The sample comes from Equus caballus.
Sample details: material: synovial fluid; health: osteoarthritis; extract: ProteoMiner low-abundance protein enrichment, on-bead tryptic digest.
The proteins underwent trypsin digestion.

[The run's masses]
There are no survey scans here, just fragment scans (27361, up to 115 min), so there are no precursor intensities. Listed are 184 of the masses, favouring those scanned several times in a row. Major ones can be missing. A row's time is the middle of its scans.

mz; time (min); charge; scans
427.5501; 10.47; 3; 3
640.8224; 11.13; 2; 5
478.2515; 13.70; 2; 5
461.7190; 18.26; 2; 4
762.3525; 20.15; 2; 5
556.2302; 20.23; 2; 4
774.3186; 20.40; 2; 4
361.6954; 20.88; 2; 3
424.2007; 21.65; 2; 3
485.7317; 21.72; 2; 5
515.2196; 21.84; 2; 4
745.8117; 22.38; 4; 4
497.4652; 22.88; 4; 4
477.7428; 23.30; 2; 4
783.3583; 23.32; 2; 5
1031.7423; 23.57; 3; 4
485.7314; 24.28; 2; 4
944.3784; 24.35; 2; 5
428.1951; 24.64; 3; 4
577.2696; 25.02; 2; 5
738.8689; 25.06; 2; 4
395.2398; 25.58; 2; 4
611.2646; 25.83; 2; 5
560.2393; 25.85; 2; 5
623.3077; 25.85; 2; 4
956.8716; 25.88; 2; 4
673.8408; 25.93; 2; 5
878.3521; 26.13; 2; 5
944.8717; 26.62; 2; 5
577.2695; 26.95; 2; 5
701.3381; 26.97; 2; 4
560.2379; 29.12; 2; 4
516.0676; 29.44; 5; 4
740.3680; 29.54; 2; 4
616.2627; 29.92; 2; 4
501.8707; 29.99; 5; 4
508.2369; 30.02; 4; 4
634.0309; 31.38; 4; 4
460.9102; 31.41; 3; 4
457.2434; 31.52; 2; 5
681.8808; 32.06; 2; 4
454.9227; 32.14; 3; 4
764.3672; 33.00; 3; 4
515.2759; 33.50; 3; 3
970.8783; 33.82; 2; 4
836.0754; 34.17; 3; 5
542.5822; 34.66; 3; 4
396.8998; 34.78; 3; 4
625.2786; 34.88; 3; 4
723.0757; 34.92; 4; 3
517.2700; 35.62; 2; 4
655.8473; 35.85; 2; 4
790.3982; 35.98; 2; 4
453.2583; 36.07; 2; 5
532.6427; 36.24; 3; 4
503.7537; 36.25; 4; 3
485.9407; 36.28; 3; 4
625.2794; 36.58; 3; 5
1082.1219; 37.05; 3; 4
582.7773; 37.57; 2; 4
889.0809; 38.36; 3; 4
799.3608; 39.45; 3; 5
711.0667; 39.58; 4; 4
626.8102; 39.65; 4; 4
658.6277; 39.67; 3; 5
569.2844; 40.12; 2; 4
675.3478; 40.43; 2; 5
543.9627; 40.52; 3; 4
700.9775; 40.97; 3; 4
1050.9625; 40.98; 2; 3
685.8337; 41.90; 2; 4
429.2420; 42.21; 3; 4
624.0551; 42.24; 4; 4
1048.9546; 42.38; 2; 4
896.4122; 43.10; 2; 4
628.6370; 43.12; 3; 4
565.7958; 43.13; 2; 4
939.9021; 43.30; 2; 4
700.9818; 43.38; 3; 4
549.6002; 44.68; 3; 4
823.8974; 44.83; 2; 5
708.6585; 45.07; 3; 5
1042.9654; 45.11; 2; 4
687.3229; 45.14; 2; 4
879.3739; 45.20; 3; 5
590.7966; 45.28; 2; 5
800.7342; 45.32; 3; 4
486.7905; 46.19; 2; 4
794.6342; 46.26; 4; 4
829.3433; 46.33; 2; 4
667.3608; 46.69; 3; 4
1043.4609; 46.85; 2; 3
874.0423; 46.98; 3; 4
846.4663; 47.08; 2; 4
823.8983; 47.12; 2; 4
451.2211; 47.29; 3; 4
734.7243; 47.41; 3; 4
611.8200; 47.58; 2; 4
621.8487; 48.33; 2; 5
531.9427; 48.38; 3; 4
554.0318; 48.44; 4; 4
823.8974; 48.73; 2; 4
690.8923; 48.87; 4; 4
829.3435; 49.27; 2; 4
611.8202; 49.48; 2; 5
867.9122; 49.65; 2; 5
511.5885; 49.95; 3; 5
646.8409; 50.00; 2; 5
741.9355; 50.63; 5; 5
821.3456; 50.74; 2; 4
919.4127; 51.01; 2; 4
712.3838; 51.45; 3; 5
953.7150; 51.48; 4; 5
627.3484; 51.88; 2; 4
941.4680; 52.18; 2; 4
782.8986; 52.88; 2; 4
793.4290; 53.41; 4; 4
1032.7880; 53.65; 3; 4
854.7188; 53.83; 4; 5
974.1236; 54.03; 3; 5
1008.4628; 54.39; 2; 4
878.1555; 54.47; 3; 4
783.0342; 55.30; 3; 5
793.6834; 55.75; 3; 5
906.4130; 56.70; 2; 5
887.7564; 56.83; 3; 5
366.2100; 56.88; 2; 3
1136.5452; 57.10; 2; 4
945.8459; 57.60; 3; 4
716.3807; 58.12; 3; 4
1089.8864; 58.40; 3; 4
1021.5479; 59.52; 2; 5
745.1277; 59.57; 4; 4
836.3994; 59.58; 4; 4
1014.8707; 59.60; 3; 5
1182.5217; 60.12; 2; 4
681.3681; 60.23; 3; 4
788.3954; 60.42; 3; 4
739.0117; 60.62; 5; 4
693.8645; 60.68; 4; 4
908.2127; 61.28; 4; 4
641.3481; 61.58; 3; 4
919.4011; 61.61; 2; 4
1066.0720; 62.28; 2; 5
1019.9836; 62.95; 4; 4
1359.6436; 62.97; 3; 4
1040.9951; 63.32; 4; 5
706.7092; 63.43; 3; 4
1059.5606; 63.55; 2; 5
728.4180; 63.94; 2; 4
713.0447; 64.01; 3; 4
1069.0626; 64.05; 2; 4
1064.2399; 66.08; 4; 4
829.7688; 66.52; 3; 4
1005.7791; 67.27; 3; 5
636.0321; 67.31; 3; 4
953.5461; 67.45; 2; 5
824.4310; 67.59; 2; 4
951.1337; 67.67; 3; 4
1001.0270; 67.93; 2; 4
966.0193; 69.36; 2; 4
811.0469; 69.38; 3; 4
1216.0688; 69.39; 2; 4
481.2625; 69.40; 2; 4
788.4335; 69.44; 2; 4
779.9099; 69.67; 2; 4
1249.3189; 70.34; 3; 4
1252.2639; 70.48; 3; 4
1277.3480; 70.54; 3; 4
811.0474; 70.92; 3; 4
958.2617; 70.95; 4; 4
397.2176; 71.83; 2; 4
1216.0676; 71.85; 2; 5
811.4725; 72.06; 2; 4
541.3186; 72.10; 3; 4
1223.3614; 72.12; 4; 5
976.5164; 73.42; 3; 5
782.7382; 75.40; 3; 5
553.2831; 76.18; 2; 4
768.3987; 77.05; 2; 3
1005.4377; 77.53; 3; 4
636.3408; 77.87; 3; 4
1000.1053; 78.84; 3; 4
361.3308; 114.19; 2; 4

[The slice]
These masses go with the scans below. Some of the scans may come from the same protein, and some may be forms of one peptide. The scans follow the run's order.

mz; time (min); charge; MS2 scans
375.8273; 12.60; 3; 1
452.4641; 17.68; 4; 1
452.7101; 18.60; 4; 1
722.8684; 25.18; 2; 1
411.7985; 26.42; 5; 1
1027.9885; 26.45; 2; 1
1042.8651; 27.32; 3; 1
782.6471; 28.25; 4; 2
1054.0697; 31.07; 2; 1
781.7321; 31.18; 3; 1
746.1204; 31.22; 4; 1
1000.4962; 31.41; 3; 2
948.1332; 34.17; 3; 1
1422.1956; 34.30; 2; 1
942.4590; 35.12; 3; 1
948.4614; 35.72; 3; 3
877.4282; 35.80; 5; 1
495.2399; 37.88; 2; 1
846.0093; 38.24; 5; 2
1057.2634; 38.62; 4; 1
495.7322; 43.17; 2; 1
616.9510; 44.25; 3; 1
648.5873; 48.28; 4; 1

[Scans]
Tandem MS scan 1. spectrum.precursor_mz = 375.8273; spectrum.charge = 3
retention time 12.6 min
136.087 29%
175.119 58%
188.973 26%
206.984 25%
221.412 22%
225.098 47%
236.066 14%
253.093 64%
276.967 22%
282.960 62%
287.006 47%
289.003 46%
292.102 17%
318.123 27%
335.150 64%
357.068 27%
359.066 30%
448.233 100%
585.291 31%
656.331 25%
Fragment matches:
y1+ +R	175.119
y2+ +C[+57.0215]	335.150
y3+ +I	448.233
y4+ +H	585.291
y5+ +A	656.331
b2+ +DH	253.093
y2-NH3+	318.123
b3-H2O+	292.102
a2+	225.098
Assignment: DHGC[+57.0215]AHIC[+57.0215]R 0.99

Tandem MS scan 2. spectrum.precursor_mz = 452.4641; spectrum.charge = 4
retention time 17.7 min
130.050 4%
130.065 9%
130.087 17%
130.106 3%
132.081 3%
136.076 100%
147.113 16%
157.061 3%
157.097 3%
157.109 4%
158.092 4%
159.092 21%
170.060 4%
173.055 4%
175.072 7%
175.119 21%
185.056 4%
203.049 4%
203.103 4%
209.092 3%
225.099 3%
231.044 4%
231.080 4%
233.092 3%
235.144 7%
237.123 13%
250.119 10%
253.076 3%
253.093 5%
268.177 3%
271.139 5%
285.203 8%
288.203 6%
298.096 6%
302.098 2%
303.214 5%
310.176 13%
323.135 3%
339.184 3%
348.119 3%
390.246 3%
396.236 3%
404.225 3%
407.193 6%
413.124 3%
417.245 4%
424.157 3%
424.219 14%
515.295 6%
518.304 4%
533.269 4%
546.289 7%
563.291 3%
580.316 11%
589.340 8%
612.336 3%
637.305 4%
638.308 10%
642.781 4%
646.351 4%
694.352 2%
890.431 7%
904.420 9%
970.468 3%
Fragment matches:
y1+ +K	147.113
y2+ +Y	310.176
y3+ +N	424.219
y6+ +NGV	694.352
b2+ +RK	285.203
b4+ +TE	515.295
b10++	642.781
y1-NH3+	130.087
y3-NH3+	407.193
b2-NH3+	268.177
internal-GV	157.097
internal-HD-CO	225.099
internal-HD	253.093
internal-NGV	271.139
internal-C[+57.0215]H	298.096
internal-C[+57.0215]HD	413.124
internal-HDNG	424.157
immonium Y	136.076
immonium W	159.092
Assignment: RKTEWC[+57.0215]HDNGVNYK 0.99

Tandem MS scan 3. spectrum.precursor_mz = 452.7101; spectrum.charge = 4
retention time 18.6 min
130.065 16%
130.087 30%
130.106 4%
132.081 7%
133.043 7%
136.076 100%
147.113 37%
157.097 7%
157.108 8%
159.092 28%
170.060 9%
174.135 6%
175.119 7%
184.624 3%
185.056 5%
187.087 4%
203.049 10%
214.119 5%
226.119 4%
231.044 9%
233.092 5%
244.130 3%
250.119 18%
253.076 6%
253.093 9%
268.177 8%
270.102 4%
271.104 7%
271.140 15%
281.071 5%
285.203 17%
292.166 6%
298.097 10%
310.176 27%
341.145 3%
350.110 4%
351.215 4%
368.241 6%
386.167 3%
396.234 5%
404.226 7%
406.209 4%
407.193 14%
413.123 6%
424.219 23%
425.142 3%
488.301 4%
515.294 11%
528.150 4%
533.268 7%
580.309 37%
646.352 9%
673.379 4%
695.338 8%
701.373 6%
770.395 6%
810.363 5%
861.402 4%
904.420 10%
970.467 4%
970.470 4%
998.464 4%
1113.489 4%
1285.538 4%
Relative to scan 2, the neutral mass is about 0.98 Da heavier. The peaks in common include that scan's b2+, b4+, y1+, y2+ and y3+. Moved by the same mass: scan 2's y6+ to 695.338.
Fragment matches:
y1+ +K	147.113
y2+ +Y	310.176
y3+ +N	424.219
y5+ +GV	580.309
y6+ +N[+0.9840]	695.338
y7+ +D	810.363
b2+ +RK	285.203
b4+ +TE	515.294
b5+ +W	701.373
b6+ +C[+57.0215]	861.402
b7+ +H	998.464
b8+ +D	1113.489
b10+ +N[+0.9840]G	1285.538
y1-NH3+	130.087
y2-H2O+	292.166
y3-H2O+	406.209
y3-NH3+	407.193
b2-NH3+	268.177
b3-H2O+	368.241
b3-H2O++	184.624
a5+	673.379
a7+	970.467
internal-GV	157.097
internal-VN	214.119
internal-HD	253.093
internal-C[+57.0215]H-CO	270.102
internal-GVN	271.140
internal-C[+57.0215]H	298.097
internal-N[+0.9840]GVN	386.167
internal-C[+57.0215]HD	413.123
internal-HDN[+0.9840]G	425.142
internal-C[+57.0215]HDN[+0.9840]	528.150
immonium C(cam)	133.043
immonium Y	136.076
immonium W	159.092
Assignment: RKTEWC[+57.0215]HDN[+0.9840]GVNYK 0.99

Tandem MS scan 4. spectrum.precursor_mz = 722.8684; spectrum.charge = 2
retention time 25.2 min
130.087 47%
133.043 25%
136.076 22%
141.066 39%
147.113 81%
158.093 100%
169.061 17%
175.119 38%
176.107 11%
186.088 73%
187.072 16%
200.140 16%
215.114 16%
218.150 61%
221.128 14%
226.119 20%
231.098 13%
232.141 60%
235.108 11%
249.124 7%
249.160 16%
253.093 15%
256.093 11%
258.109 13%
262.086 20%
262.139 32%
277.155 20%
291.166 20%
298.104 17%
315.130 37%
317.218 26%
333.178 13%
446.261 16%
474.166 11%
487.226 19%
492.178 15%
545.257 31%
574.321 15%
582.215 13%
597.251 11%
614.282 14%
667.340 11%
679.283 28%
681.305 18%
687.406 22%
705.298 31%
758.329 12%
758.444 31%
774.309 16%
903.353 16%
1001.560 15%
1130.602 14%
Fragment matches:
y1+ +K	147.113
y2+ +A	218.150
y3+ +V	317.218
y4+ +E	446.261
y5+ +Q	574.321
y6+ +I	687.406
y7+ +A	758.444
y9+ +DK	1001.560
y10+ +E	1130.602
b2+ +NA	186.088
b3+ +E	315.130
b7+	758.329
y1-NH3+	130.087
y2-H2O+	200.140
b2-NH3+	169.061
b3-NH3+	298.104
a2+	158.093
internal-QE	258.109
Assignment: NAEEDKAIQEVAK 0.99

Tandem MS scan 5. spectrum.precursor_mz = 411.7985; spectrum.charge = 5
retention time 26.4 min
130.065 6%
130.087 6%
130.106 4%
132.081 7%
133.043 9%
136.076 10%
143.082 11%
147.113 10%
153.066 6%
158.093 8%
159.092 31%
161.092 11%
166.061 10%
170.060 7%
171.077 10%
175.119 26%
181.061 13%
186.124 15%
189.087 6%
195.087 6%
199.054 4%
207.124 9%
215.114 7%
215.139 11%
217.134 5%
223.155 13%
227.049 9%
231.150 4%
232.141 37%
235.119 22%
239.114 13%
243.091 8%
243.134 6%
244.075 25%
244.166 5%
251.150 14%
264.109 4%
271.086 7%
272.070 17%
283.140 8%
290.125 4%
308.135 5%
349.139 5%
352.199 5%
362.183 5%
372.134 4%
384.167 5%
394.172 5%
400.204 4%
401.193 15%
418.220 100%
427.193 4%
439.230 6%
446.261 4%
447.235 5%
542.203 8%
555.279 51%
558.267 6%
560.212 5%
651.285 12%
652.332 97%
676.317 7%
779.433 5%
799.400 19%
Fragment matches:
y1+ +R	175.119
y2+ +G	232.141
y3+ +W	418.220
y4+ +H	555.279
y5+ +P	652.332
y6+ +F	799.400
y6++	400.204
y1-NH3+	158.093
y2-NH3+	215.114
y3-NH3+	401.193
b2-H2O+	271.086
b2-NH3+	272.070
b3-H2O+	372.134
b5-H2O+	560.212
b6-H2O++	349.139
internal-TS-CO	161.092
internal-TS-H2O	171.077
internal-GK	186.124
internal-TS	189.087
internal-PH-CO	207.124
internal-LE-CO	215.139
internal-HL-CO	223.155
internal-PH	235.119
internal-TH	239.114
internal-LE	243.134
internal-HL	251.150
internal-THL	352.199
internal-TSTH	427.193
internal-STHL	439.230
internal-NGKF	447.235
immonium C(cam)	133.043
immonium W	159.092
Assignment: QC[+57.0215]TSTHLENGKFPHWGR 0.40; or anything else 0.60

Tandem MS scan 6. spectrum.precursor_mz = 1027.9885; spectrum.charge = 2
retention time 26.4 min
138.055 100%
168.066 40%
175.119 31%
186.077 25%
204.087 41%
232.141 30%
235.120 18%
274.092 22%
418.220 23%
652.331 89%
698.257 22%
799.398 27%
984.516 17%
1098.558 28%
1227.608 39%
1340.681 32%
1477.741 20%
Fragment matches:
y1+ +R	175.119
y2+ +G	232.141
y3+ +W	418.220
y5+ +PH	652.331
y6+ +F	799.398
y8+ +GK	984.516
y9+ +N	1098.558
y10+ +E	1227.608
y11+ +L	1340.681
y12+ +H	1477.741
b6-NH3+	698.257
internal-PH	235.120
Assignment: QC[+57.0215]TSTHLENGKFPHWGR 0.75; or anything else 0.25

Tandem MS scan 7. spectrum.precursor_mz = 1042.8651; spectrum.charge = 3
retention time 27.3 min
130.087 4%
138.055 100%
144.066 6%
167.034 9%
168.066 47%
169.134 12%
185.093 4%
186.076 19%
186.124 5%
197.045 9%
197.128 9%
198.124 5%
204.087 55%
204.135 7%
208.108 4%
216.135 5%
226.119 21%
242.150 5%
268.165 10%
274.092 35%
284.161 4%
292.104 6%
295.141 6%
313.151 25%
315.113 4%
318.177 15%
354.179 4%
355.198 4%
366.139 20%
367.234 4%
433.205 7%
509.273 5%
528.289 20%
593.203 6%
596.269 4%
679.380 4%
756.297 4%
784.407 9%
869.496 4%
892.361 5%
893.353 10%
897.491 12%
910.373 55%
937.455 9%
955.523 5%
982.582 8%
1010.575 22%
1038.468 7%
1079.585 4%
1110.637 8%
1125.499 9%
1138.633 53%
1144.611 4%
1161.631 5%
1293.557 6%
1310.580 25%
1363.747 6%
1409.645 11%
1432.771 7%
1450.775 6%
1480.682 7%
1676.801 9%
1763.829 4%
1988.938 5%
Fragment matches:
y2+ +GK	204.135
y3+ +N	318.177
y4+ +D	433.205
y5+ +Y	596.269
y6+ +C[+57.0215]	756.297
y8+ +PG	910.373
y9+ +K	1038.468
y10+ +S	1125.499
y12+ +GQ	1310.580
y13+ +V	1409.645
y14+ +A	1480.682
y16+ +PV	1676.801
y17+ +S	1763.829
y19+ +PQ	1988.938
b4+	528.289
b6+ +QQ	784.407
b7+ +I	897.491
b8+ +I	1010.575
b9+ +Q	1138.633
b11+ +PQ	1363.747
b12+ +S	1450.775
y1-NH3+	130.087
y2-H2O+	186.124
y8-H2O+	892.361
y8-NH3+	893.353
y12-NH3+	1293.557
y18-H2O++	937.455
b12-H2O+	1432.771
a7+	869.496
a8+	982.582
a9+	1110.637
internal-PV-CO	169.134
internal-SP	185.093
internal-PV	197.128
internal-QP-CO	198.124
internal-SK	216.135
internal-QP	226.119
internal-QI	242.150
internal-PVA	268.165
internal-SPV	284.161
internal-PQS-H2O	295.141
internal-PQS	313.151
internal-PGC[+57.0215]	315.113
internal-QPQ	354.179
internal-SPVA	355.198
internal-PVAV	367.234
internal-PQSPV	509.273
internal-PGC[+57.0215]YD	593.203
Assignment: KRQDQQIIQPQSPVAVGQSKPGC[+57.0215]YDNGK 0.99

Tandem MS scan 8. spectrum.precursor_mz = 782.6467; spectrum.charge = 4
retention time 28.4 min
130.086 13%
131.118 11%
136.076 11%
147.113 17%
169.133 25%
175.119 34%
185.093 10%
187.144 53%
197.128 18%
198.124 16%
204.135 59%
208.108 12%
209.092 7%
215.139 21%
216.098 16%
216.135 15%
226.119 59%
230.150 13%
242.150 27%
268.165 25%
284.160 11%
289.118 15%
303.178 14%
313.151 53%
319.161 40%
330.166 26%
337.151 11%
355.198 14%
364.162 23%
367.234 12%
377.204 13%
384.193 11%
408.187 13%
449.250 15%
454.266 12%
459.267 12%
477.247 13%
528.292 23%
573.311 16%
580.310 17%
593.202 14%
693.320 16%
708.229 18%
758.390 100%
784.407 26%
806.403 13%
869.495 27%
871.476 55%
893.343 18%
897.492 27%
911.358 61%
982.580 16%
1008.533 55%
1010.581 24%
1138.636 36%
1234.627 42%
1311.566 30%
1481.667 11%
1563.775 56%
Against scan 7, the neutral mass is about 0.98 Da heavier. Shared peaks include scan 7's b4+, b6+, b7+, b8+, b9+ and y2+. Moved by the same mass: scan 7's y3+ to 319.161, y8+ to 911.358, y12+ to 1311.566, y14+ to 1481.667.
Fragment matches:
y1+ +K	147.113
y2+ +G	204.135
y3+ +N[+0.9840]	319.161
y8+	911.358
y12+	1311.566
y14+ +AV	1481.667
b4+	528.292
b6+ +QQ	784.407
b7+ +I	897.492
b7++	449.250
b8+ +I	1010.581
b9+ +Q	1138.636
y1-NH3+	130.086
y8-H2O+	893.343
b6-NH3++	384.193
a7+	869.495
a8+	982.580
internal-PVA	268.165
internal-SPV	284.160
internal-PQS	313.151
internal-SPVA	355.198
internal-PVAV	367.234
internal-PQSPVA	580.310
internal-PGC[+57.0215]YD	593.202
internal-PGC[+57.0215]YDN[+0.9840]	708.229
immonium Y	136.076
Assignment: KRQDQQIIQPQSPVAVGQSKPGC[+57.0215]YDN[+0.9840]GK 0.90

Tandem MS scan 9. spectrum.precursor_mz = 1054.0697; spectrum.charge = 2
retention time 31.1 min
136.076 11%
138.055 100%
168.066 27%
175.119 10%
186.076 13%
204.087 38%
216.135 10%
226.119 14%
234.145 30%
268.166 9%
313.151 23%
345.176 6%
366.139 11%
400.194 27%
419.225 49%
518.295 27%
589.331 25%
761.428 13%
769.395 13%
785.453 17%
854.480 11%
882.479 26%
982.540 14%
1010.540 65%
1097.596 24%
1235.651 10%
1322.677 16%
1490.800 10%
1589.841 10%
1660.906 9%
Fragment matches:
y2+ +SK	234.145
y4+ +GQ	419.225
y5+ +V	518.295
y6+ +A	589.331
y8+ +PV	785.453
y11+ +PQS	1097.596
y16++	854.480
b3+ +RQD	400.194
b6+ +QQI	769.395
b7+ +I	882.479
b8+ +Q	1010.540
b10+ +PQ	1235.651
b11+ +S	1322.677
b14+ +PVA	1589.841
y2-H2O+	216.135
y3-NH3+	345.176
y10-H2O+	982.540
internal-QP	226.119
internal-PVA	268.166
internal-PQS	313.151
Assignment: RQDQQIIQPQSPVAVGQSK 0.99

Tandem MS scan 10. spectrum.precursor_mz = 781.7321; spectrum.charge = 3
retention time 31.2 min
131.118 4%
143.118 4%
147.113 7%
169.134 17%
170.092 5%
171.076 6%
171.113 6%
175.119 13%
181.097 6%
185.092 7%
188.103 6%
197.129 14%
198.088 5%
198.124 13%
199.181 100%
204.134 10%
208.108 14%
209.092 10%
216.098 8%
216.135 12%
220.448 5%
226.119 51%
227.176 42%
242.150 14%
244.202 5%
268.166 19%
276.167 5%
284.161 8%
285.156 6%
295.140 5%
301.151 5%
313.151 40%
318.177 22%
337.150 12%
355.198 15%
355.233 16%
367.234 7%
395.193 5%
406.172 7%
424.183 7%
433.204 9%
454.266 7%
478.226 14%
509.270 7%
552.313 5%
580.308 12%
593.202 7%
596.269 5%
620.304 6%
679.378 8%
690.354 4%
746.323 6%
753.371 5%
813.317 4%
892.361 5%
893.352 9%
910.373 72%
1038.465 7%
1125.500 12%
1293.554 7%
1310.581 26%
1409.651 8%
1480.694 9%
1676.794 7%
Compared with scan 7, this peptide measures about 783.40 Da lighter. Recurring here: that scan's y5+, y8+, y9+, y10+, y12+, y13+, y14+ and y16+. Shifted by that mass: scan 7's b8+ to 227.176 (b2+ here), b9+ to 355.233 (b3+ here).
Fragment matches:
y1+ +K	147.113
y2+ +G	204.134
y3+ +N	318.177
y4+ +D	433.204
y5+ +Y	596.269
y7+ +GC[+57.0215]	813.317
y8+ +P	910.373
y9+ +K	1038.465
y10+ +S	1125.500
y12+ +GQ	1310.581
y13+ +V	1409.651
y14+ +A	1480.694
y16+ +PV	1676.794
b2+ +II	227.176
b3+ +Q	355.233
y3-NH3+	301.151
y8-H2O+	892.361
y8-NH3+	893.352
y12-NH3+	1293.554
a2+	199.181
internal-VA-CO	143.118
internal-PV-CO	169.134
internal-VA	171.113
internal-SP	185.092
internal-QS-CO	188.103
internal-PV	197.129
internal-QS-H2O	198.088
internal-QP-CO	198.124
internal-QS	216.098
internal-SK	216.135
internal-QP	226.119
internal-IQ	242.150
internal-PVA	268.166
internal-SPV	284.161
internal-VGQ	285.156
internal-PQS-H2O	295.140
internal-PQS	313.151
internal-SPVA	355.198
internal-PVAV	367.234
internal-PQSPV	509.270
internal-PVAVGQ	552.313
internal-PQSPVA	580.308
internal-PGC[+57.0215]YD	593.202
Assignment: IIQPQSPVAVGQSKPGC[+57.0215]YDNGK 0.99

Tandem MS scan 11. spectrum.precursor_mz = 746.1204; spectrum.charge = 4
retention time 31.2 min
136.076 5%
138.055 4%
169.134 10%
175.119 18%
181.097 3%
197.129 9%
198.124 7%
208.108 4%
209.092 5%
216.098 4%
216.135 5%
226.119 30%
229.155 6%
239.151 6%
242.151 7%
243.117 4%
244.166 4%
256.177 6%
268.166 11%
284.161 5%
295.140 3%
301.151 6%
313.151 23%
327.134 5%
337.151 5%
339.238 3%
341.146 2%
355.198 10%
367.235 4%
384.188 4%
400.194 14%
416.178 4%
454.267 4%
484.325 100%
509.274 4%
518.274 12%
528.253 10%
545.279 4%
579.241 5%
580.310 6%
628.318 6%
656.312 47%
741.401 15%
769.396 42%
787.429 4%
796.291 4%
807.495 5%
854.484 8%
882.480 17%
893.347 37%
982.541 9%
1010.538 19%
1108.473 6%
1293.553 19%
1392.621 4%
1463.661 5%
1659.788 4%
Relative to scan 9, this peptide measures about 874.33 Da heavier. Recurring here: that scan's b3+, b6+, b7+ and b8+. Shifted by that mass: scan 9's y2+ to 1108.473 (y10+ here), y4+ to 1293.553 (y12+ here), y5+ to 1392.621 (y13+ here), y6+ to 1463.661 (y14+ here), y8+ to 1659.788 (y16+ here).
Fragment matches:
y3+ +N[-17.0265]GK	301.151
y4+ +D	416.178
y5+ +Y	579.241
y7+ +GC[+57.0215]	796.291
y8+ +P	893.347
y10+ +SK	1108.473
y12+ +GQ	1293.553
y13+ +V	1392.621
y14+ +A	1463.661
y16+ +PV	1659.788
b3+ +RQD	400.194
b4+ +Q	528.253
b5+ +Q	656.312
b6+ +I	769.396
b7+ +I	882.480
b8+ +Q	1010.538
a5+	628.318
a6+	741.401
a7+	854.484
a8+	982.541
internal-PVA	268.166
internal-SPV	284.161
internal-PQS-H2O	295.140
internal-PQS	313.151
internal-SPVA	355.198
internal-PVAV	367.235
internal-PQSPV	509.274
internal-PQSPVA	580.310
immonium Y	136.076
Assignment: RQDQQIIQPQSPVAVGQSKPGC[+57.0215]YDN[-17.0265]GK 0.70; or anything else 0.30

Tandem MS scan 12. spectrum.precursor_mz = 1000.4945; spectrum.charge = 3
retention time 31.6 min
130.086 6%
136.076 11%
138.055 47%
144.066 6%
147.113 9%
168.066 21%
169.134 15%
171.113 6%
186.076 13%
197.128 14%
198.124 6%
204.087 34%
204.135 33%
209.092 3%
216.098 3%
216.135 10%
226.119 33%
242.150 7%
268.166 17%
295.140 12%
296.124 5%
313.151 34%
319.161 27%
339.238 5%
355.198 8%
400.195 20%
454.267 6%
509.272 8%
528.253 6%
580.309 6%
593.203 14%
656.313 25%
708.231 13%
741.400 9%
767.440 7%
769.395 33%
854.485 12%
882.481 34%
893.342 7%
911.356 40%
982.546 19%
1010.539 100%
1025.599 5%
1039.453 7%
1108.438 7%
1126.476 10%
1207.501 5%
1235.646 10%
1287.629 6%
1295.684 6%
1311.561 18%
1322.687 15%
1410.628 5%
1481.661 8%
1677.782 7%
Compared with scan 8, the neutral mass is about 128.10 Da lighter. Recurring here: that scan's y1+, y2+, y3+, y8+, y12+ and y14+. Shifted by that mass: that scan's b4+ to 400.195 (b3+ here), b6+ to 656.313 (b5+ here), b7+ to 769.395 (b6+ here), b8+ to 882.481 (b7+ here), b9+ to 1010.539 (b8+ here).
Fragment matches:
y1+ +K	147.113
y2+ +G	204.135
y3+ +N[+0.9840]	319.161
y8+	911.356
y9+ +K	1039.453
y10+ +S	1126.476
y12+ +GQ	1311.561
y13+ +V	1410.628
y14+ +A	1481.661
y16+ +PV	1677.782
b3+ +RQD	400.195
b4+ +Q	528.253
b5+ +Q	656.313
b6+ +I	769.395
b7+ +I	882.481
b8+ +Q	1010.539
b10+ +PQ	1235.646
b11+ +S	1322.687
y1-NH3+	130.086
y8-H2O+	893.342
a6+	741.400
a7+	854.485
a8+	982.546
internal-PV-CO	169.134
internal-VA	171.113
internal-PV	197.128
internal-QP-CO	198.124
internal-QS	216.098
internal-SK	216.135
internal-QP	226.119
internal-QI	242.150
internal-PVA	268.166
internal-PQS-H2O	295.140
internal-PQS	313.151
internal-SPVA	355.198
internal-PQSPV	509.272
internal-PQSPVA	580.309
internal-PGC[+57.0215]YD	593.203
internal-PGC[+57.0215]YDN[+0.9840]	708.231
immonium Y	136.076
Assignment: RQDQQIIQPQSPVAVGQSKPGC[+57.0215]YDN[+0.9840]GK 0.99

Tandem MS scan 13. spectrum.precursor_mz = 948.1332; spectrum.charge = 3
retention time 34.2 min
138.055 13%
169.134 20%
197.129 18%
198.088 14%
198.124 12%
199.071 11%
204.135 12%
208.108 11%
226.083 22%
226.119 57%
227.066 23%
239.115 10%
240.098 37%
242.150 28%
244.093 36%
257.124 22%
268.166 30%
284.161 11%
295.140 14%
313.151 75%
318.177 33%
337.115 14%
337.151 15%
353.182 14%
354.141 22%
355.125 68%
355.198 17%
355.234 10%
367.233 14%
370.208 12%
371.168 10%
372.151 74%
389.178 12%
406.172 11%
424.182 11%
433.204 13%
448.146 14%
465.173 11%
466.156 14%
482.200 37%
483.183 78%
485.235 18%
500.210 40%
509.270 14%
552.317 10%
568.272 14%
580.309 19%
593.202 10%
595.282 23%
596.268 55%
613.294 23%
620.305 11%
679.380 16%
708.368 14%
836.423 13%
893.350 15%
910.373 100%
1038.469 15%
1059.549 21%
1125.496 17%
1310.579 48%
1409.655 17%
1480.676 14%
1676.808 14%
Against scan 7, this peptide measures about 284.20 Da lighter. Recurring here: scan 7's y5+, y8+, y9+, y10+, y12+, y13+, y14+ and y16+. Shifted by that mass: scan 7's b4+ to 244.093 (b2+ here), b6+ to 500.210 (b4+ here), b7+ to 613.294 (b5+ here).
Fragment matches:
y2+ +GK	204.135
y3+ +N	318.177
y4+ +D	433.204
y5+ +Y	596.268
y8+ +PGC[+57.0215]	910.373
y9+ +K	1038.469
y10+ +S	1125.496
y12+ +GQ	1310.579
y13+ +V	1409.655
y14+ +A	1480.676
y16+ +PV	1676.808
b2+ +QD	244.093
b3+ +Q	372.151
b4+ +Q	500.210
b5+ +I	613.294
y8-NH3+	893.350
b2-H2O+	226.083
b2-NH3+	227.066
b3-H2O+	354.141
b3-NH3+	355.125
b4-H2O+	482.200
b4-NH3+	483.183
b5-H2O+	595.282
b6-H2O+	708.368
b7-H2O+	836.423
internal-PV-CO	169.134
internal-PV	197.129
internal-QP-CO	198.124
internal-QP	226.119
internal-QI	242.150
internal-QQ	257.124
internal-PVA	268.166
internal-SPV	284.161
internal-PQS-H2O	295.140
internal-PQS	313.151
internal-SPVA	355.198
internal-QII	355.234
internal-PVAV	367.233
internal-QQI	370.208
internal-DQQI	485.235
internal-PQSPV	509.270
internal-PVAVGQ	552.317
internal-PQSPVA	580.309
internal-PGC[+57.0215]YD	593.202
Assignment: QDQQIIQPQSPVAVGQSKPGC[+57.0215]YDNGK 0.99

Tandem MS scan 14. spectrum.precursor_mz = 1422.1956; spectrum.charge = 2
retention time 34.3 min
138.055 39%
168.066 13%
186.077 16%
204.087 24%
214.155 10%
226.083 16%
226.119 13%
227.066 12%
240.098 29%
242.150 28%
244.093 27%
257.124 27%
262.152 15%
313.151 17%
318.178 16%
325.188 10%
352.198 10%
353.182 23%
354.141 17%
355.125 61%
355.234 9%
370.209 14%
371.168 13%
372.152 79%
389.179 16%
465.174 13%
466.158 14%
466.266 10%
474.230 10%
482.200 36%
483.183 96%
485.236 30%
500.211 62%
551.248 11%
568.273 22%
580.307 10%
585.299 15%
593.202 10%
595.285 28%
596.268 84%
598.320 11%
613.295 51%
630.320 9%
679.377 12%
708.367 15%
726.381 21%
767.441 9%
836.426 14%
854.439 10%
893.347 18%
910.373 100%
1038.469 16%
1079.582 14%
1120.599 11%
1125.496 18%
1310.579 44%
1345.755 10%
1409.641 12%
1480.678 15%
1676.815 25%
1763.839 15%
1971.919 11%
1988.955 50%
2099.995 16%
Fragment matches:
y3+ +NGK	318.178
y5+ +YD	596.268
y8+ +PGC[+57.0215]	910.373
y9+ +K	1038.469
y10+ +S	1125.496
y12+ +GQ	1310.579
y13+ +V	1409.641
y14+ +A	1480.678
y16+ +PV	1676.815
y17+ +S	1763.839
y19+ +PQ	1988.955
b2+ +QD	244.093
b3+ +Q	372.152
b4+ +Q	500.211
b5+ +I	613.295
b6+ +I	726.381
b7+ +Q	854.439
y8-NH3+	893.347
y19-NH3+	1971.919
y20-NH3+	2099.995
b2-H2O+	226.083
b2-NH3+	227.066
b3-H2O+	354.141
b3-NH3+	355.125
b4-H2O+	482.200
b4-NH3+	483.183
b5-H2O+	595.285
b6-H2O+	708.367
b7-H2O+	836.426
a5+	585.299
internal-QI-CO	214.155
internal-QP	226.119
internal-QI	242.150
internal-QQ	257.124
internal-PQS	313.151
internal-QII	355.234
internal-QQI	370.209
internal-DQQI	485.236
internal-PQSPVA	580.307
internal-PGC[+57.0215]YD	593.202
Assignment: QDQQIIQPQSPVAVGQSKPGC[+57.0215]YDNGK selected as M+1 0.99

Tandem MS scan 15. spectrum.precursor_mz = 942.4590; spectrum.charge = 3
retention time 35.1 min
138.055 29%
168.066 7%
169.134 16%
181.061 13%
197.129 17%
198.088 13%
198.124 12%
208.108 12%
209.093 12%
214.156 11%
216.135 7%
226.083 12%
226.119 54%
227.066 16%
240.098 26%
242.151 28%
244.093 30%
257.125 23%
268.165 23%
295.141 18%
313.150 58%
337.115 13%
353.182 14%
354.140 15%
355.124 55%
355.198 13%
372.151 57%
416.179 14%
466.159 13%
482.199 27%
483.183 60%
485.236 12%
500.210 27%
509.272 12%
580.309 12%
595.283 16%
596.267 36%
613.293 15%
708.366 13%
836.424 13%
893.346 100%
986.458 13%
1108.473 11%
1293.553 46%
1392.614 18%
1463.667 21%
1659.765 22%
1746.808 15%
Compared with scan 13, the neutral mass is about 17.02 Da lighter. The peaks in common include that scan's b2+, b3+, b4+ and b5+. Moved by the same mass: that scan's y4+ to 416.179, y8+ to 893.346, y10+ to 1108.473, y12+ to 1293.553, y13+ to 1392.614.
Fragment matches:
y4+	416.179
y8+	893.346
y10+ +SK	1108.473
y12+ +GQ	1293.553
y13+ +V	1392.614
y14+ +A	1463.667
y16+ +PV	1659.765
y17+ +S	1746.808
y19++ +PQ	986.458
b2+ +QD	244.093
b3+ +Q	372.151
b4+ +Q	500.210
b5+ +I	613.293
b2-H2O+	226.083
b2-NH3+	227.066
b3-H2O+	354.140
b3-NH3+	355.124
b4-H2O+	482.199
b4-NH3+	483.183
b5-H2O+	595.283
b5-NH3+	596.267
b6-H2O+	708.366
b7-H2O+	836.424
internal-PV-CO	169.134
internal-PV	197.129
internal-QP-CO	198.124
internal-QI-CO	214.156
internal-SK	216.135
internal-QP	226.119
internal-QI	242.151
internal-QQ	257.125
internal-PVA	268.165
internal-PQS-H2O	295.141
internal-PQS	313.150
internal-SPVA	355.198
internal-DQQI	485.236
internal-PQSPV	509.272
internal-PQSPVA	580.309
Assignment: QDQQIIQPQSPVAVGQSKPGC[+57.0215]YDN[-17.0265]GK 0.70; or anything else 0.30

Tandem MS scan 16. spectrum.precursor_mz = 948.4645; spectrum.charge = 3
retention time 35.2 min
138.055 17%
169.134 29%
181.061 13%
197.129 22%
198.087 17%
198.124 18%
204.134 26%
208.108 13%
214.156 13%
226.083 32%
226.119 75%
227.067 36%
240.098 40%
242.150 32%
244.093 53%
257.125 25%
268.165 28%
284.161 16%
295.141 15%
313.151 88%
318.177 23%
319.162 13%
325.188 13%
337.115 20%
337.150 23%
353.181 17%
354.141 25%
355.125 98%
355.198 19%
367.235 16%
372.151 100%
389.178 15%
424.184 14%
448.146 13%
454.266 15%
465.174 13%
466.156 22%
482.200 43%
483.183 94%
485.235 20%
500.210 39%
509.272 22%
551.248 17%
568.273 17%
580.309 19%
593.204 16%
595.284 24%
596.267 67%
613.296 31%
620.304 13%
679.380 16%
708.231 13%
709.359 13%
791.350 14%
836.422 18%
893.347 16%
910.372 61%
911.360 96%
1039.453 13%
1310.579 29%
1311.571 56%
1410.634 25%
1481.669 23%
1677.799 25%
Relative to scan 13, the neutral mass is about 0.99 Da heavier. The peaks in common include scan 13's b2+, b3+, b4+, b5+ and y2+. Shifted by that mass: that scan's y3+ to 319.162, y8+ to 911.360, y9+ to 1039.453, y12+ to 1311.571, y13+ to 1410.634.
Fragment matches:
y2+ +GK	204.134
y3+ +N[+0.9840]	319.162
y8+	911.360
y9+ +K	1039.453
y12+ +GQS	1311.571
y13+ +V	1410.634
y14+ +A	1481.669
y16+ +PV	1677.799
b2+ +QD	244.093
b3+ +Q	372.151
b4+ +Q	500.210
b5+ +I	613.296
y8-H2O+	893.347
b2-H2O+	226.083
b2-NH3+	227.067
b3-H2O+	354.141
b3-NH3+	355.125
b4-H2O+	482.200
b4-NH3+	483.183
b5-H2O+	595.284
b5-NH3+	596.267
b6-NH3+	709.359
b7-H2O+	836.422
internal-PV-CO	169.134
internal-PV	197.129
internal-QP-CO	198.124
internal-QI-CO	214.156
internal-QP	226.119
internal-QI	242.150
internal-QQ	257.125
internal-PVA	268.165
internal-SPV	284.161
internal-PQS-H2O	295.141
internal-PQS	313.151
internal-SPVA	355.198
internal-PVAV	367.235
internal-DQQI	485.235
internal-PQSPV	509.272
internal-PQSPVA	580.309
internal-PGC[+57.0215]YD	593.204
internal-PGC[+57.0215]YDN[+0.9840]	708.231
Assignment: QDQQIIQPQSPVAVGQSKPGC[+57.0215]YDN[+0.9840]GK 0.90

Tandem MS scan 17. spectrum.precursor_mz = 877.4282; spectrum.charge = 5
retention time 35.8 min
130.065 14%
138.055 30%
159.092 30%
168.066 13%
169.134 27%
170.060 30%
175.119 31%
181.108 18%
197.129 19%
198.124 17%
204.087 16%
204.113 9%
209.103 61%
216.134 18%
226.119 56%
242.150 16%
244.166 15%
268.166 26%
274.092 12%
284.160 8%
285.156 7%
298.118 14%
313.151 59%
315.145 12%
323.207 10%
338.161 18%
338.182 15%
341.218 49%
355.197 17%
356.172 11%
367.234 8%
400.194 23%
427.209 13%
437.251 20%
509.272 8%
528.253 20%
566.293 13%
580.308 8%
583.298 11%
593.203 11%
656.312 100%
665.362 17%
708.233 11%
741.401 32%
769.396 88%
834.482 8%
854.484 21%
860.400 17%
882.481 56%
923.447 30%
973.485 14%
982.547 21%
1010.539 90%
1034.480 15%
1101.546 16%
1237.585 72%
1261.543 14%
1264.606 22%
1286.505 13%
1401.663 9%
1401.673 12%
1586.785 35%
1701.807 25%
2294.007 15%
Fragment matches:
y1+ +R	175.119
y6+	860.400
y7+ +I	973.485
y8+ +Q	1101.546
y9+ +Y	1264.606
y10+ +H	1401.663
y12+ +GK	1586.785
y13+ +N[+0.9840]	1701.807
y18+	2294.007
b3+ +RQD	400.194
b4+ +Q	528.253
b5+ +Q	656.312
b6+ +I	769.396
b7+ +I	882.481
b8+ +Q	1010.539
a6+	741.401
a7+	854.484
a8+	982.547
internal-PVA	268.166
internal-SPV	284.160
internal-VGQ	285.156
internal-PQS	313.151
internal-SPVA	355.197
internal-PVAV	367.234
internal-PQSPV	509.272
internal-PQSPVA	580.308
internal-PGC[+57.0215]YD	593.203
internal-PGC[+57.0215]YDN[+0.9840]	708.233
immonium W	159.092
Assignment: RQDQQIIQPQSPVAVGQSKPGC[+57.0215]YDN[+0.9840]GKHYQINQQWER selected as M+1 0.90

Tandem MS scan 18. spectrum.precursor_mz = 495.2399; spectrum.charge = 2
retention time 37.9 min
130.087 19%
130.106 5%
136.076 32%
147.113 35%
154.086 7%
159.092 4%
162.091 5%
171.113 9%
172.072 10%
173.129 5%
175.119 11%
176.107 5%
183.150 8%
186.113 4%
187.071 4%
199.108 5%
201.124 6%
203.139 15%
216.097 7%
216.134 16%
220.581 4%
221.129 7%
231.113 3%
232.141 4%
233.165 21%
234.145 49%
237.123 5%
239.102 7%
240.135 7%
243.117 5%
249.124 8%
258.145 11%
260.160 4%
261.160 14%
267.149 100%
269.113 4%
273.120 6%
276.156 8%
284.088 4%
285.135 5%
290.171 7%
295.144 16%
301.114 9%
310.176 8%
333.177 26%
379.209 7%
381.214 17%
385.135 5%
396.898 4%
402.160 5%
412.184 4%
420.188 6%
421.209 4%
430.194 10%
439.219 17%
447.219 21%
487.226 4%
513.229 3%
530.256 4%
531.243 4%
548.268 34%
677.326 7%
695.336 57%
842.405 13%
Fragment matches:
y1+ +K	147.113
y2+ +E	276.156
y3+ +G	333.177
y4+ +N	447.219
y5+ +T	548.268
y6+ +F	695.336
y7+ +F	842.405
b2+ +FF	295.144
y1-NH3+	130.087
y2-H2O+	258.145
y4-NH3+	430.194
y5-H2O+	530.256
y5-NH3+	531.243
y6-H2O+	677.326
a2+	267.149
internal-NG	172.072
internal-GE	187.071
internal-TN	216.097
internal-FT-CO	221.129
internal-FT-H2O	231.113
internal-FT	249.124
internal-TNG	273.120
internal-NGE	301.114
internal-TNGE	402.160
internal-FTNG	420.188
Assignment: FFFTNGEK 0.99

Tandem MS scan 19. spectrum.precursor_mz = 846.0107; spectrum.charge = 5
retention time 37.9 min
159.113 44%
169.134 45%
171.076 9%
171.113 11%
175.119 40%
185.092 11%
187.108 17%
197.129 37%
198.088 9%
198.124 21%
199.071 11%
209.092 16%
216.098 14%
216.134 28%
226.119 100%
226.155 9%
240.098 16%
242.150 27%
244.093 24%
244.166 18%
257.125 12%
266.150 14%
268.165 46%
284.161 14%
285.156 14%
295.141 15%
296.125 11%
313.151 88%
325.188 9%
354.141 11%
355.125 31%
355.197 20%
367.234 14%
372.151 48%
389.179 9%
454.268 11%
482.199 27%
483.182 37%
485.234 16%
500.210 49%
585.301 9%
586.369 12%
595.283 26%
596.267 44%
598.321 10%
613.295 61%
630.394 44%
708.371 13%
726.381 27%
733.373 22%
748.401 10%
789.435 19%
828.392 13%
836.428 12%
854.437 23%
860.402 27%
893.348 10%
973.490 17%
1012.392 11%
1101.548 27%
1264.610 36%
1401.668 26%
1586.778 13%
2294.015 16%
Relative to scan 16, the neutral mass is about 1382.65 Da heavier. Recurring here: that scan's b2+, b3+, b4+ and b5+. Shifted by that mass: scan 16's y2+ to 1586.778 (y12+ here), y8+ to 2294.015 (y18+ here).
Fragment matches:
y1+ +R	175.119
y6+	860.402
y7+ +I	973.490
y8+ +Q	1101.548
y9+ +Y	1264.610
y10+ +H	1401.668
y12+ +GK	1586.778
y18+	2294.015
b2+ +QD	244.093
b3+ +Q	372.151
b4+ +Q	500.210
b5+ +I	613.295
b6+ +I	726.381
b7+ +Q	854.437
b3-H2O+	354.141
b3-NH3+	355.125
b4-H2O+	482.199
b4-NH3+	483.182
b5-H2O+	595.283
b5-NH3+	596.267
b6-H2O+	708.371
b7-H2O+	836.428
a2+	216.098
a5+	585.301
internal-PV-CO	169.134
internal-VA	171.113
internal-SP	185.092
internal-PV	197.129
internal-QP-CO	198.124
internal-SK	216.134
internal-QP	226.119
internal-KP	226.155
internal-QI	242.150
internal-QQ	257.125
internal-SPV-H2O	266.150
internal-PVA	268.165
internal-SPV	284.161
internal-VGQ	285.156
internal-PQS-H2O	295.141
internal-PQS	313.151
internal-SPVA	355.197
internal-PVAV	367.234
internal-DQQI	485.234
Assignment: QDQQIIQPQSPVAVGQSKPGC[+57.0215]YDN[+0.9840]GKHYQINQQWER 0.80; or QDQQIIQPQSPVAVGQSKPGC[+57.0215]YDNGKHYQINQQWER selected as M+1 0.05
Deamidation and a 13C precursor both add about 1 Da.

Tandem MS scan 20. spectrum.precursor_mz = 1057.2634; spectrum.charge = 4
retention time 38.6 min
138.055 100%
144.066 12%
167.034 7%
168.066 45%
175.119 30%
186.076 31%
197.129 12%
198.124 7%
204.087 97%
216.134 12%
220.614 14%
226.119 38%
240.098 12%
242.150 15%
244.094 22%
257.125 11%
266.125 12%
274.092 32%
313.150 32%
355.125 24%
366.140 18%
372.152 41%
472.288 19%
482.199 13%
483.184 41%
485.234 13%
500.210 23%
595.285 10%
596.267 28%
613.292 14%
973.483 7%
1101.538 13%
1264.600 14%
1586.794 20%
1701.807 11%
Compared with scan 16, the neutral mass is about 1382.65 Da heavier. The peaks in common include that scan's b2+, b3+, b4+ and b5+. Shifted by that mass: scan 16's y2+ to 1586.794 (y12+ here), y3+ to 1701.807 (y13+ here).
Fragment matches:
y1+ +R	175.119
y7+	973.483
y8+ +Q	1101.538
y9+ +Y	1264.600
y12+ +GKH	1586.794
y13+ +N[+0.9840]	1701.807
b2+ +QD	244.094
b3+ +Q	372.152
b4+ +Q	500.210
b5+ +I	613.292
b3-NH3+	355.125
b4-H2O+	482.199
b4-NH3+	483.184
b5-H2O+	595.285
b5-NH3+	596.267
internal-PQS	313.150
internal-DQQI	485.234
Assignment: QDQQIIQPQSPVAVGQSKPGC[+57.0215]YDN[+0.9840]GKHYQINQQWER 0.65; or QDQQIIQPQSPVAVGQSKPGC[+57.0215]YDNGKHYQINQQWER selected as M+1 0.25
Deamidation and a 13C precursor both add about 1 Da.

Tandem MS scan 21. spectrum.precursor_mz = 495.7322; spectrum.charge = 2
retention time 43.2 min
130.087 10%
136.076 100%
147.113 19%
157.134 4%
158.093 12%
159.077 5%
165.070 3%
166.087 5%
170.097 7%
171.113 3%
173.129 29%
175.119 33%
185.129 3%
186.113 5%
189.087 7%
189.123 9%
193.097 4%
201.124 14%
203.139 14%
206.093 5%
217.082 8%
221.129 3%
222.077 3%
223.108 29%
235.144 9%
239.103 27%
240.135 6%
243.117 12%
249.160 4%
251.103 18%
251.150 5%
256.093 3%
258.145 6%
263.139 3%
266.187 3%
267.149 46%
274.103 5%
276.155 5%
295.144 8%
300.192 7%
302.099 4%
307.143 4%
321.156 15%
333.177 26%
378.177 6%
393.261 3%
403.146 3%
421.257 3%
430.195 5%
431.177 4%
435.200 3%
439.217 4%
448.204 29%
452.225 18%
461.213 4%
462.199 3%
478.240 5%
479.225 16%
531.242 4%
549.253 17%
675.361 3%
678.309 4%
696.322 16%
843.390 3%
Compared with scan 18, the neutral mass is about 0.98 Da heavier. The peaks in common include scan 18's b2+, y1+, y2+ and y3+. Moved by the same mass: scan 18's y4+ to 448.204, y5+ to 549.253, y6+ to 696.322, y7+ to 843.390.
Fragment matches:
y1+ +K	147.113
y2+ +E	276.155
y3+ +G	333.177
y4+ +N[+0.9840]	448.204
y5+ +T	549.253
y6+ +F	696.322
y7+ +F	843.390
b2+ +FF	295.144
y1-NH3+	130.087
y2-H2O+	258.145
y4-H2O+	430.195
y4-NH3+	431.177
y5-H2O+	531.242
y6-H2O+	678.309
a2+	267.149
internal-TN[+0.9840]G-H2O	256.093
internal-TN[+0.9840]G	274.103
internal-N[+0.9840]GE	302.099
internal-TN[+0.9840]GE	403.146
Assignment: FFFTN[+0.9840]GEK 0.99

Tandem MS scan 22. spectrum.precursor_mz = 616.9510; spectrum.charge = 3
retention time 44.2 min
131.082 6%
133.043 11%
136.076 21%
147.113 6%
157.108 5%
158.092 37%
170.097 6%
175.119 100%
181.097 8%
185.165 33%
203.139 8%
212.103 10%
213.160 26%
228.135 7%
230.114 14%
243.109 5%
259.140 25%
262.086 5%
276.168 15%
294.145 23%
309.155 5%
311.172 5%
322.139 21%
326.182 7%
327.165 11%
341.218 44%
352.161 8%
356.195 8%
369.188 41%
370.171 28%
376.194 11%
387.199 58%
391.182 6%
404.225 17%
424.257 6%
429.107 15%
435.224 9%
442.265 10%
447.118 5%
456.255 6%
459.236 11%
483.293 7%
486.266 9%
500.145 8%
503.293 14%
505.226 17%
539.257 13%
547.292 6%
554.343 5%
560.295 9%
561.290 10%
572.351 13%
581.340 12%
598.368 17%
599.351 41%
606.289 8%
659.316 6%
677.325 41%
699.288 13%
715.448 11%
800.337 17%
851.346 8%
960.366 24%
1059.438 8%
Fragment matches:
y1+ +R	175.119
y4+ +GGS	376.194
y5+ +Y	539.257
y6+ +C[+57.0215]	699.288
y7+ +T	800.337
y8+ +C[+57.0215]	960.366
y9+ +V	1059.438
b2+ +[+57.0215]-TY	322.139
b3+ +L	435.224
b5+ +GN	606.289
b6+ +A	677.325
y1-H2O+	157.108
y1-NH3+	158.092
b6-H2O+	659.316
a1+	131.082
a2+	294.145
internal-GNA	243.109
internal-LGNA	356.195
immonium C(cam)	133.043
immonium Y	136.076
Assignment: [+57.0215]-TYLGNALVC[+57.0215]TC[+57.0215]YGGSR 0.75; or anything else 0.25

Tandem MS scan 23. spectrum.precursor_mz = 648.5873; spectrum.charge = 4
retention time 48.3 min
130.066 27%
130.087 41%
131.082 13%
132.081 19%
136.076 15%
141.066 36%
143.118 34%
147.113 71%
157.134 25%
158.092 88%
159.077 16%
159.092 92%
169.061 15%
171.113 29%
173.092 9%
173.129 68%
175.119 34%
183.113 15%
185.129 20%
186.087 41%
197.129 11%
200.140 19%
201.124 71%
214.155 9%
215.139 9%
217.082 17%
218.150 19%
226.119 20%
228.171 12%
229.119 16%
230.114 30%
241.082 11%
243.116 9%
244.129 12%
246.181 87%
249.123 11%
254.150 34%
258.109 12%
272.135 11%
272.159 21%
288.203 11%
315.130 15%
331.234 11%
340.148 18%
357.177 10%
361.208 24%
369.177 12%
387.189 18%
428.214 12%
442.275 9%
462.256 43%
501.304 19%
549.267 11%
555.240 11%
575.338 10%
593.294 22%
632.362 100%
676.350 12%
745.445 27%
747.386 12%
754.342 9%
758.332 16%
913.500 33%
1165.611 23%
Relative to scan 4, the neutral mass is about 1146.60 Da heavier. The peaks in common include scan 4's b2+, b3+, b7+ and y1+.
Fragment matches:
y1+ +K	147.113
y2+ +V	246.181
y3+ +D	361.208
y4+ +T	462.256
y5+ +I	575.338
y6+ +G	632.362
y7+ +L	745.445
y11+	1165.611
b2+ +NA	186.087
b3+ +E	315.130
b7+	758.332
y1-NH3+	130.087
y2-H2O+	228.171
b2-NH3+	169.061
a2+	158.092
internal-GIT-H2O	254.150
internal-GIT	272.159
internal-QEV	357.177
internal-GITD	387.189
internal-QEVA	428.214
Assignment: NAEEDKAIQEVAKGDTFLGITDVK 0.90

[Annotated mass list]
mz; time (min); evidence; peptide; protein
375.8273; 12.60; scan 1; DHGC[+57.0215]AHIC[+57.0215]R; SCUBE1
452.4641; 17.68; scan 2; RKTEWC[+57.0215]HDNGVNYK; a variant or close relative of FN1
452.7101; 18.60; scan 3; RKTEWC[+57.0215]HDN[+0.9840]GVNYK; a variant or close relative of FN1
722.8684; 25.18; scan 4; NAEEDKAIQEVAK; MBL2
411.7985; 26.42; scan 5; QC[+57.0215]TSTHLENGKFPHWGR (only a guess); -
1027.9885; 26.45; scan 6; QC[+57.0215]TSTHLENGKFPHWGR (uncertain); -
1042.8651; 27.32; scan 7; KRQDQQIIQPQSPVAVGQSKPGC[+57.0215]YDNGK; FN1
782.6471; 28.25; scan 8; KRQDQQIIQPQSPVAVGQSKPGC[+57.0215]YDN[+0.9840]GK; FN1
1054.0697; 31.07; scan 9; RQDQQIIQPQSPVAVGQSK; FN1
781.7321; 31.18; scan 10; IIQPQSPVAVGQSKPGC[+57.0215]YDNGK; FN1
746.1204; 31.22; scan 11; RQDQQIIQPQSPVAVGQSKPGC[+57.0215]YDN[-17.0265]GK (uncertain); FN1, if the peptide is right
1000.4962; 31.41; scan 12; RQDQQIIQPQSPVAVGQSKPGC[+57.0215]YDN[+0.9840]GK; FN1
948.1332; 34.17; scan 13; QDQQIIQPQSPVAVGQSKPGC[+57.0215]YDNGK; FN1
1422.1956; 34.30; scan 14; QDQQIIQPQSPVAVGQSKPGC[+57.0215]YDNGK selected as M+1; FN1
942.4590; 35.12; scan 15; QDQQIIQPQSPVAVGQSKPGC[+57.0215]YDN[-17.0265]GK (uncertain); FN1, if the peptide is right
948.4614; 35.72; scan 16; QDQQIIQPQSPVAVGQSKPGC[+57.0215]YDN[+0.9840]GK; FN1
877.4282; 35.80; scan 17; RQDQQIIQPQSPVAVGQSKPGC[+57.0215]YDN[+0.9840]GKHYQINQQWER selected as M+1; FN1
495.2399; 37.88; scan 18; FFFTNGEK; MBL2
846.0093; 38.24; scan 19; QDQQIIQPQSPVAVGQSKPGC[+57.0215]YDN[+0.9840]GKHYQINQQWER (uncertain); FN1
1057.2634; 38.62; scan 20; QDQQIIQPQSPVAVGQSKPGC[+57.0215]YDN[+0.9840]GKHYQINQQWER (uncertain); FN1
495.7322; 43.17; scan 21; FFFTN[+0.9840]GEK; MBL2
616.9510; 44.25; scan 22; [+57.0215]-TYLGNALVC[+57.0215]TC[+57.0215]YGGSR (uncertain); FN1, if the peptide is right
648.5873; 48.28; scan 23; NAEEDKAIQEVAKGDTFLGITDVK; MBL2

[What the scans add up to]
- Scans 2, 3, 7, 8, 9, 10, 12, 13, 14, 16, 17, 19 and 20: 8 peptides of Fibronectin (FN1, Q28377) or of its close relatives. Scans 11, 15 and 22 may belong here too.
- Scans 4, 18, 21 and 23: 3 peptides of Mannose-binding protein C (MBL2, F7CI62). These scans cover residues 137-144 and 166-189 of its 248 residues.